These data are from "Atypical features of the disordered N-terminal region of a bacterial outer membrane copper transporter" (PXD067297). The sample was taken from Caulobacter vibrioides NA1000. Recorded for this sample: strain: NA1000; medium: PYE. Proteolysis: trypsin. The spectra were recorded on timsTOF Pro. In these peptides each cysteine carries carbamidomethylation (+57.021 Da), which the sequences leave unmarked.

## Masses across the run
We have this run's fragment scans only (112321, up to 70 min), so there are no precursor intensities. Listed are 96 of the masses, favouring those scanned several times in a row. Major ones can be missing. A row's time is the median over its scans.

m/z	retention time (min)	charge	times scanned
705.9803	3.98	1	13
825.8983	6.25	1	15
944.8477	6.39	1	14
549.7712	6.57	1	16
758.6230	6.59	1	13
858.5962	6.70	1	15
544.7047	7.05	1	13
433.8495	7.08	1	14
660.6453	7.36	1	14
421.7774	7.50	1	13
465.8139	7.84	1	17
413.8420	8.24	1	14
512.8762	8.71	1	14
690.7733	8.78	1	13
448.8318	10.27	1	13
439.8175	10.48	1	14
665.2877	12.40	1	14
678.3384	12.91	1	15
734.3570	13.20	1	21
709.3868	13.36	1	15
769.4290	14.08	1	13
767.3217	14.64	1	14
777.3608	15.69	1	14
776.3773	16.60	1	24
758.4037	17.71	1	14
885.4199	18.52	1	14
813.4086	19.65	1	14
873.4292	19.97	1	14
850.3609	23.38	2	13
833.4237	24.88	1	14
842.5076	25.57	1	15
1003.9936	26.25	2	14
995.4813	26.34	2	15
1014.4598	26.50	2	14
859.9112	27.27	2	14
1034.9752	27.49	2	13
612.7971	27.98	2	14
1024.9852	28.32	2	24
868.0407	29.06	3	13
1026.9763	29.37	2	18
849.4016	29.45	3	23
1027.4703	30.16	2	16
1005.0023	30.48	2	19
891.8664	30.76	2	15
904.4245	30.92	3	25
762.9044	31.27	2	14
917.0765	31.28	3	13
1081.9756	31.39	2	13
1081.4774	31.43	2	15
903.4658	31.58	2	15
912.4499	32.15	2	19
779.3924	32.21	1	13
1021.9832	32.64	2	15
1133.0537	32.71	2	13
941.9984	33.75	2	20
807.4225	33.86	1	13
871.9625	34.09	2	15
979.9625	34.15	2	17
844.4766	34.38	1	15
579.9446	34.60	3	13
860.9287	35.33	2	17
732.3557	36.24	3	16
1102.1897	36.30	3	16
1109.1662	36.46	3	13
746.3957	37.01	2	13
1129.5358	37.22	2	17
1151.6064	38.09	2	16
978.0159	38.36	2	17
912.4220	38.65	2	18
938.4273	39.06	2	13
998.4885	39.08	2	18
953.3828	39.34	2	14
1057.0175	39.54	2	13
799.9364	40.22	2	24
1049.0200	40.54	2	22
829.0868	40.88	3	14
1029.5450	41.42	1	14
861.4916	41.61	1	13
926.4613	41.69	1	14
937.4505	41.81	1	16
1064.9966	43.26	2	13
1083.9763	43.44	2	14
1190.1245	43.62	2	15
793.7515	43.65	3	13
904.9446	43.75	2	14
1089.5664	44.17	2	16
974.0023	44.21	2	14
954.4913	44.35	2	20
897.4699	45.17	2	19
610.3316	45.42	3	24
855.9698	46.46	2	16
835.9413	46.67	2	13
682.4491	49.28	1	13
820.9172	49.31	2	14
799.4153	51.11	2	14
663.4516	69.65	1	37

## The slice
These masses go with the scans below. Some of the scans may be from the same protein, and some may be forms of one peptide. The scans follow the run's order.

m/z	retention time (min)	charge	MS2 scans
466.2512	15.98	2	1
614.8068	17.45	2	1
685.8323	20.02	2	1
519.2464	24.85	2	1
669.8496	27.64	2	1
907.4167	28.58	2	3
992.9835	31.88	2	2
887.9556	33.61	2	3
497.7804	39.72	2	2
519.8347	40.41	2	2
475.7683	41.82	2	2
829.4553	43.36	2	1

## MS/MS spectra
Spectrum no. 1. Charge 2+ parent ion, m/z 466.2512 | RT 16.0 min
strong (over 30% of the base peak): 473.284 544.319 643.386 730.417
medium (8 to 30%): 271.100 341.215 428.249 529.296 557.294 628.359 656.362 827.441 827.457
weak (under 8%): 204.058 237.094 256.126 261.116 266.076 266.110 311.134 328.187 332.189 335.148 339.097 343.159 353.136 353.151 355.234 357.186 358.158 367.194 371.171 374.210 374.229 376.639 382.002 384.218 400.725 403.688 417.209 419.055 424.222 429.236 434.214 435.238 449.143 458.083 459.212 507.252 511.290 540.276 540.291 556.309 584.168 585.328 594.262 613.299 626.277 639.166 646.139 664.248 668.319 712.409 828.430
Interpretation: NSSVAVAAGR
Chance of being right: 99%
Runners-up: none close
Source protein: Iron-regulated outer membrane virulence protein (CCNA_01196, A0A0H3C8V7)
Peak labels: 374.210 y4 | 473.284 y5 | 544.319 y6 | 643.386 y7 | 730.417 y8 | 459.212 b5 | 357.186 y4-NH3 | 712.409 y8-H2O | 400.725 y9-NH3++ | 271.100 b3-H2O | 540.276 b6-H2O | 261.116 a3 | 341.215 int. VAVA

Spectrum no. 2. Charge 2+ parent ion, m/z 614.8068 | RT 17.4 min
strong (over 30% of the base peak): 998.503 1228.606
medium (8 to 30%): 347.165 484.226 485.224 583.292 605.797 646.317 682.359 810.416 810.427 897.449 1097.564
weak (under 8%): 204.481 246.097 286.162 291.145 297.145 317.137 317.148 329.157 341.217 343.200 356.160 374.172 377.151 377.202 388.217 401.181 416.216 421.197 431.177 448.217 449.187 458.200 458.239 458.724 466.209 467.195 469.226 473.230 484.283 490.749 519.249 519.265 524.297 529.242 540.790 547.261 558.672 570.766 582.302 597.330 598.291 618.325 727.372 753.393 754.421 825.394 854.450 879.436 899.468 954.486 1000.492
Interpretation: MVTSGAVVHGDR
Chance of being right: 99%
Runners-up: none close
Source protein: tRNA-dihydrouridine(20/20a) synthase (dusA, A0A0H3C7X0)
Peak labels: 347.165 y3 | 484.226 y4 | 583.292 y5 | 682.359 y6 | 753.393 y7 | 377.202 y7++ | 810.416 y8 | 897.449 y9 | 998.503 y10 | 1097.564 y11 | 646.317 b7 | 329.157 y3-H2O | 466.209 y4-H2O | 467.195 y4-NH3 | 879.436 y9-H2O | 490.749 y10-H2O++ | 401.181 b4-H2O | 458.200 b5-H2O | 529.242 b6-H2O | 727.372 b8-H2O | 618.325 a7 | 605.797 p-H2O++ | 1228.606 p

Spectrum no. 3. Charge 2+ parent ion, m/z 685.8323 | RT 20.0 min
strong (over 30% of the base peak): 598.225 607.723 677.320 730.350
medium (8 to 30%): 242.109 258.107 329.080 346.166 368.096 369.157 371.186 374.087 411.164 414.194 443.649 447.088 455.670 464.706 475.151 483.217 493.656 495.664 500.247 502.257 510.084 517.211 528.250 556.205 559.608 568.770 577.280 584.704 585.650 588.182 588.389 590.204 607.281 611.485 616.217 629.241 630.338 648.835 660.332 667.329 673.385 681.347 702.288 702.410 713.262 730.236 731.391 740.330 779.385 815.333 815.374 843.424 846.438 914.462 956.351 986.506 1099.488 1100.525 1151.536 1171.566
Interpretation: AQADAALGSADGAPR
Chance of being right: 75%
Runners-up: none of these 25%
Source protein: TetR-family transcriptional regulator (CCNA_02691, A0A0H3CAH4), if the peptide is right
Peak labels: 730.350 y8 | 843.424 y9 | 914.462 y10 | 1100.525 y12 | 1171.566 y13 | 528.250 b6 | 1099.488 b13 | 577.280 y13-H2O++ | 677.320 p-NH3++ | 258.107 int. ADA

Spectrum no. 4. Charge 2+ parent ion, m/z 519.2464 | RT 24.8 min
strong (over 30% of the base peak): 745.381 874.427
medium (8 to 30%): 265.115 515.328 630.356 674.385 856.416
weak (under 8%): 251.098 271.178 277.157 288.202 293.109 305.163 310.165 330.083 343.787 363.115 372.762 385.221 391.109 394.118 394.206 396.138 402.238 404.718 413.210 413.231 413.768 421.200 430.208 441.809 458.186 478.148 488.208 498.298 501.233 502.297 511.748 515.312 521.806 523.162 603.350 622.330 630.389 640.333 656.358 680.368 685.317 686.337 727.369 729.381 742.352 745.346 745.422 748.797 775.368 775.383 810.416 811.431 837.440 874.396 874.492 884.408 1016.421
Interpretation: YEDDLNLR
Chance of being right: 99%
Runners-up: none close
Source protein: Iron-regulated outer membrane virulence protein (CCNA_01196, A0A0H3C8V7)
Peak labels: 288.202 y2 | 402.238 y3 | 515.328 y4 | 630.356 y5 | 745.381 y6 | 874.427 y7 | 293.109 b2 | 523.162 b4 | 271.178 y2-NH3 | 385.221 y3-NH3 | 498.298 y4-NH3 | 727.369 y6-H2O | 856.416 y7-H2O | 265.115 a2 | 458.186 int. DDLN

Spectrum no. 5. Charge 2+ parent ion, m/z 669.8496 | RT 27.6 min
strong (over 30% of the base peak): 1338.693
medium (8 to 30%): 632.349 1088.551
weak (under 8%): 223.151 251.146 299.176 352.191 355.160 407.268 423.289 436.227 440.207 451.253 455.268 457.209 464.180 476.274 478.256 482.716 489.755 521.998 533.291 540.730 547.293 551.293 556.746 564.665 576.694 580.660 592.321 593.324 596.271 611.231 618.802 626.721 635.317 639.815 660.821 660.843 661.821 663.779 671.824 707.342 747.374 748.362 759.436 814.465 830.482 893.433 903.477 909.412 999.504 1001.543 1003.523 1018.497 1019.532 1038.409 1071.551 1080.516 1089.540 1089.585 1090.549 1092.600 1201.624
Interpretation: HLANGVDGVMLGR
Chance of being right: 99%
Runners-up: none close
Source protein: tRNA-dihydrouridine(20/20a) synthase (dusA, A0A0H3C7X0)
Peak labels: 476.274 y4 | 632.349 y6 | 747.374 y7 | 903.477 y9 | 1088.551 y11 | 1201.624 y12 | 251.146 b2 | 436.227 b4 | 592.321 b6 | 707.342 b7 | 999.504 y10-H2O | 1089.540 b11-H2O | 1090.549 b11-NH3 | 223.151 a2 | 660.843 p-H2O++ | 1338.693 p

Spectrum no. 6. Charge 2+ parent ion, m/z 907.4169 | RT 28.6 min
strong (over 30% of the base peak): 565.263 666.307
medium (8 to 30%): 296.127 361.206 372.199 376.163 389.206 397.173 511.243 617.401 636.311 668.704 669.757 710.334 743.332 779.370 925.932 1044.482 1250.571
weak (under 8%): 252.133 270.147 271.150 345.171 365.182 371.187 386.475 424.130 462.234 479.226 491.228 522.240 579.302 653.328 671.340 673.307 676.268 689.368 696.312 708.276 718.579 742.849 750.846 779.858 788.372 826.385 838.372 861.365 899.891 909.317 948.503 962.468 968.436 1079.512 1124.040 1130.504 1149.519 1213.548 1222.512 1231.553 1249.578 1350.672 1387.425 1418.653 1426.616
Interpretation: VSTTPANDQFSTPATGYG
Chance of being right: 90%
Runners-up: none close
Source protein: Iron-regulated outer membrane virulence protein (CCNA_01196, A0A0H3C8V7)
Peak labels: 296.127 y3 | 397.173 y4 | 565.263 y6 | 666.307 y7 | 389.206 b4 | 671.340 b7 | 1249.578 b12 | 270.147 b3-H2O | 371.187 b4-H2O | 653.328 b7-H2O | 1044.482 b10-NH3 | 1130.504 b11-H2O | 1231.553 b12-H2O

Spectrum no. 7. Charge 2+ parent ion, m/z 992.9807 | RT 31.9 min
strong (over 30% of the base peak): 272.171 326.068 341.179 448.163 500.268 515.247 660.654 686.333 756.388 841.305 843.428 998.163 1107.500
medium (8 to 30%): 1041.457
Interpretation: TDAVLDAQADAALGSADGAPR
Chance of being right: 60%
Runners-up: none of these 40%
Source protein: TetR-family transcriptional regulator (CCNA_02691, A0A0H3CAH4), if the peptide is right
Peak labels: 272.171 y2 | 843.428 y9 | 500.268 b5 | 686.333 b7

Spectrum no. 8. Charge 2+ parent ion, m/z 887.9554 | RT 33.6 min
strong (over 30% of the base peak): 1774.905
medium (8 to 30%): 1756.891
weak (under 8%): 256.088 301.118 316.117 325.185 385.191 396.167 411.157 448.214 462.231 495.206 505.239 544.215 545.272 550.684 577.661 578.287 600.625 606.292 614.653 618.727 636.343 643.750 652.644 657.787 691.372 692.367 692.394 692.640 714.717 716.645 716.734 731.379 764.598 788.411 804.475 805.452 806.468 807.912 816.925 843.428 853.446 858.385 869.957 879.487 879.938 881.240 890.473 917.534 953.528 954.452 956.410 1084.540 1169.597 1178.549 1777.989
Interpretation: AAGTFGTDHLLLTASGSR
Chance of being right: 90%
Runners-up: none close
Source protein: Iron-regulated outer membrane virulence protein (CCNA_01196, A0A0H3C8V7)
Peak labels: 578.287 y6 | 691.372 y7 | 917.534 y9 | 788.411 y15++ | 816.925 y16++ | 448.214 b5 | 505.239 b6 | 606.292 b7 | 858.385 b9 | 1084.540 b11 | 807.912 y16-H2O++ | 843.428 y17-H2O++ | 1774.905 p

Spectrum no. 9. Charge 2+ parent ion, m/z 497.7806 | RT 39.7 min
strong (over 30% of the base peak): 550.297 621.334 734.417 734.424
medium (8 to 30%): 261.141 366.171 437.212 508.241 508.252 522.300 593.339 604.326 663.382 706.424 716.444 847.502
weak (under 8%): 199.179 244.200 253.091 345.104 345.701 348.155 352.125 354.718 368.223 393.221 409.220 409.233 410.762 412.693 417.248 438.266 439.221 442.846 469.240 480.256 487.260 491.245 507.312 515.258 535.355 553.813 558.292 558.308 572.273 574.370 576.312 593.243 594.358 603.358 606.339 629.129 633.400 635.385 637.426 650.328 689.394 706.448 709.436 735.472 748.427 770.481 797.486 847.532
Interpretation: LDHALALLE
Chance of being right: 99%
Runners-up: none close
Source protein: TetR-family transcriptional regulator (CCNA_02691, A0A0H3CAH4)
Peak labels: 261.141 y2 | 437.212 b4 | 550.297 b5 | 621.334 b6 | 734.417 b7 | 847.502 b8 | 748.427 y7-H2O | 409.220 a4 | 522.300 a5 | 593.339 a6 | 706.424 a7 | 253.091 int. DH | 393.221 int. HALA

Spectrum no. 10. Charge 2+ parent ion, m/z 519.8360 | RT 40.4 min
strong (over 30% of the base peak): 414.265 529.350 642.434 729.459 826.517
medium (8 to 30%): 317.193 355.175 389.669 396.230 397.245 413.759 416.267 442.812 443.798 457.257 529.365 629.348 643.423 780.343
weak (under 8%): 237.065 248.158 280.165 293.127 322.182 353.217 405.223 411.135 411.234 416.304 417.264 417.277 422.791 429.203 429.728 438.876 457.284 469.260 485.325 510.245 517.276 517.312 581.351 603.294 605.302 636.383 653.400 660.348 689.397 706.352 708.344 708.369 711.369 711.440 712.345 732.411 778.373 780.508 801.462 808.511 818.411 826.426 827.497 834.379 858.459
Interpretation: VLPSLIVAAR
Chance of being right: 99%
Runners-up: none close
Source protein: UDP-2,3-diacylglucosamine pyrophosphatase LpxI (lpxI, Q9A716)
Peak labels: 317.193 y3 | 416.267 y4 | 529.350 y5 | 642.434 y6 | 729.459 y7 | 826.517 y8 | 413.759 y8++ | 397.245 b4 | 711.440 y7-H2O | 808.511 y8-H2O

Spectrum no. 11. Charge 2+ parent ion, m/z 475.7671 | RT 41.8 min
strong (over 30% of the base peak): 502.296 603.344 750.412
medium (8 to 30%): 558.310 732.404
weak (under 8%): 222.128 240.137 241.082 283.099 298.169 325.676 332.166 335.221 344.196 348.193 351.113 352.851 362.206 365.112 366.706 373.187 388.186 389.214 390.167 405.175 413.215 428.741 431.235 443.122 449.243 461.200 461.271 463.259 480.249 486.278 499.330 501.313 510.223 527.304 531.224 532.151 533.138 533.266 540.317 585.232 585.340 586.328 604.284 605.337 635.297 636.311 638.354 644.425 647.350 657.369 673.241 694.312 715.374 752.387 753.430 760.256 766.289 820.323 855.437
Interpretation: SLFTLVDR
Chance of being right: 95%
Runners-up: none close
Source protein: tRNA-dihydrouridine(20/20a) synthase (dusA, A0A0H3C7X0)
Peak labels: 389.214 y3 | 502.296 y4 | 603.344 y5 | 750.412 y6 | 348.193 b3 | 449.243 b4 | 585.340 y5-H2O | 586.328 y5-NH3 | 732.404 y6-H2O | 366.706 y6-H2O++ | 431.235 b4-H2O | 344.196 int. LFT-H2O | 362.206 int. LFT

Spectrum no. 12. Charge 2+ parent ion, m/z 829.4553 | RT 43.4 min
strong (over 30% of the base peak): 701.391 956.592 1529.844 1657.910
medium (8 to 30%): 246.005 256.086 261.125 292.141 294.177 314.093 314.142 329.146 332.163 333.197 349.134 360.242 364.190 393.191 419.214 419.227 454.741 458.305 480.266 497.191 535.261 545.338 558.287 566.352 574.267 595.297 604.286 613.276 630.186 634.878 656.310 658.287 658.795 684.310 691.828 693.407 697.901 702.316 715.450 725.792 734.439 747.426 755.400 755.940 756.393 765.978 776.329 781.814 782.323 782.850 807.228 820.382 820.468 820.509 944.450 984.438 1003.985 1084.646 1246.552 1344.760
Interpretation: GAGAGPYGAGALTGVVALR
Chance of being right: 90%
Runners-up: none close
Source protein: Iron-regulated outer membrane virulence protein (CCNA_01196, A0A0H3C8V7)
Peak labels: 458.305 y4 | 715.450 y7 | 956.592 y10 | 1084.646 y12 | 1344.760 y14 | 701.391 y15++ | 1529.844 y17 | 314.142 b5 | 574.267 b7 | 702.316 b9 | 393.191 b6-H2O | 613.276 b8-H2O | 684.310 b9-H2O

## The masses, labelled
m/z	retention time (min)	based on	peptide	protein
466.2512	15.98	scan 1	NSSVAVAAGR	Iron-regulated outer membrane virulence protein (A0A0H3C8V7)
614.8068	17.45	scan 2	MVTSGAVVHGDR	dusA
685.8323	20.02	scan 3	AQADAALGSADGAPR (uncertain)	TetR-family transcriptional regulator (A0A0H3CAH4), if the peptide is right
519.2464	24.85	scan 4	YEDDLNLR	Iron-regulated outer membrane virulence protein (A0A0H3C8V7)
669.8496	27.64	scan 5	HLANGVDGVMLGR	dusA
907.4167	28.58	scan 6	VSTTPANDQFSTPATGYG	Iron-regulated outer membrane virulence protein (A0A0H3C8V7)
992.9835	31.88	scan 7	TDAVLDAQADAALGSADGAPR (uncertain)	TetR-family transcriptional regulator (A0A0H3CAH4), if the peptide is right
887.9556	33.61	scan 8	AAGTFGTDHLLLTASGSR	Iron-regulated outer membrane virulence protein (A0A0H3C8V7)
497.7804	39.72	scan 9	LDHALALLE	TetR-family transcriptional regulator (A0A0H3CAH4)
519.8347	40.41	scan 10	VLPSLIVAAR	lpxI
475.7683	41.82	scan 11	SLFTLVDR	dusA
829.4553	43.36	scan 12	GAGAGPYGAGALTGVVALR	Iron-regulated outer membrane virulence protein (A0A0H3C8V7)

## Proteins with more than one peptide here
- Scans 1, 4, 6, 8 and 12: 5 peptides of Iron-regulated outer membrane virulence protein (CCNA_01196, A0A0H3C8V7). These scans cover residues 121-139, 162-179, 267-294 and 592-599 of its 659 residues.
- Scans 2, 5 and 11: 3 peptides of tRNA-dihydrouridine(20/20a) synthase (dusA, A0A0H3C7X0). These scans cover residues 42-53, 151-158 and 222-234 of its 341 residues.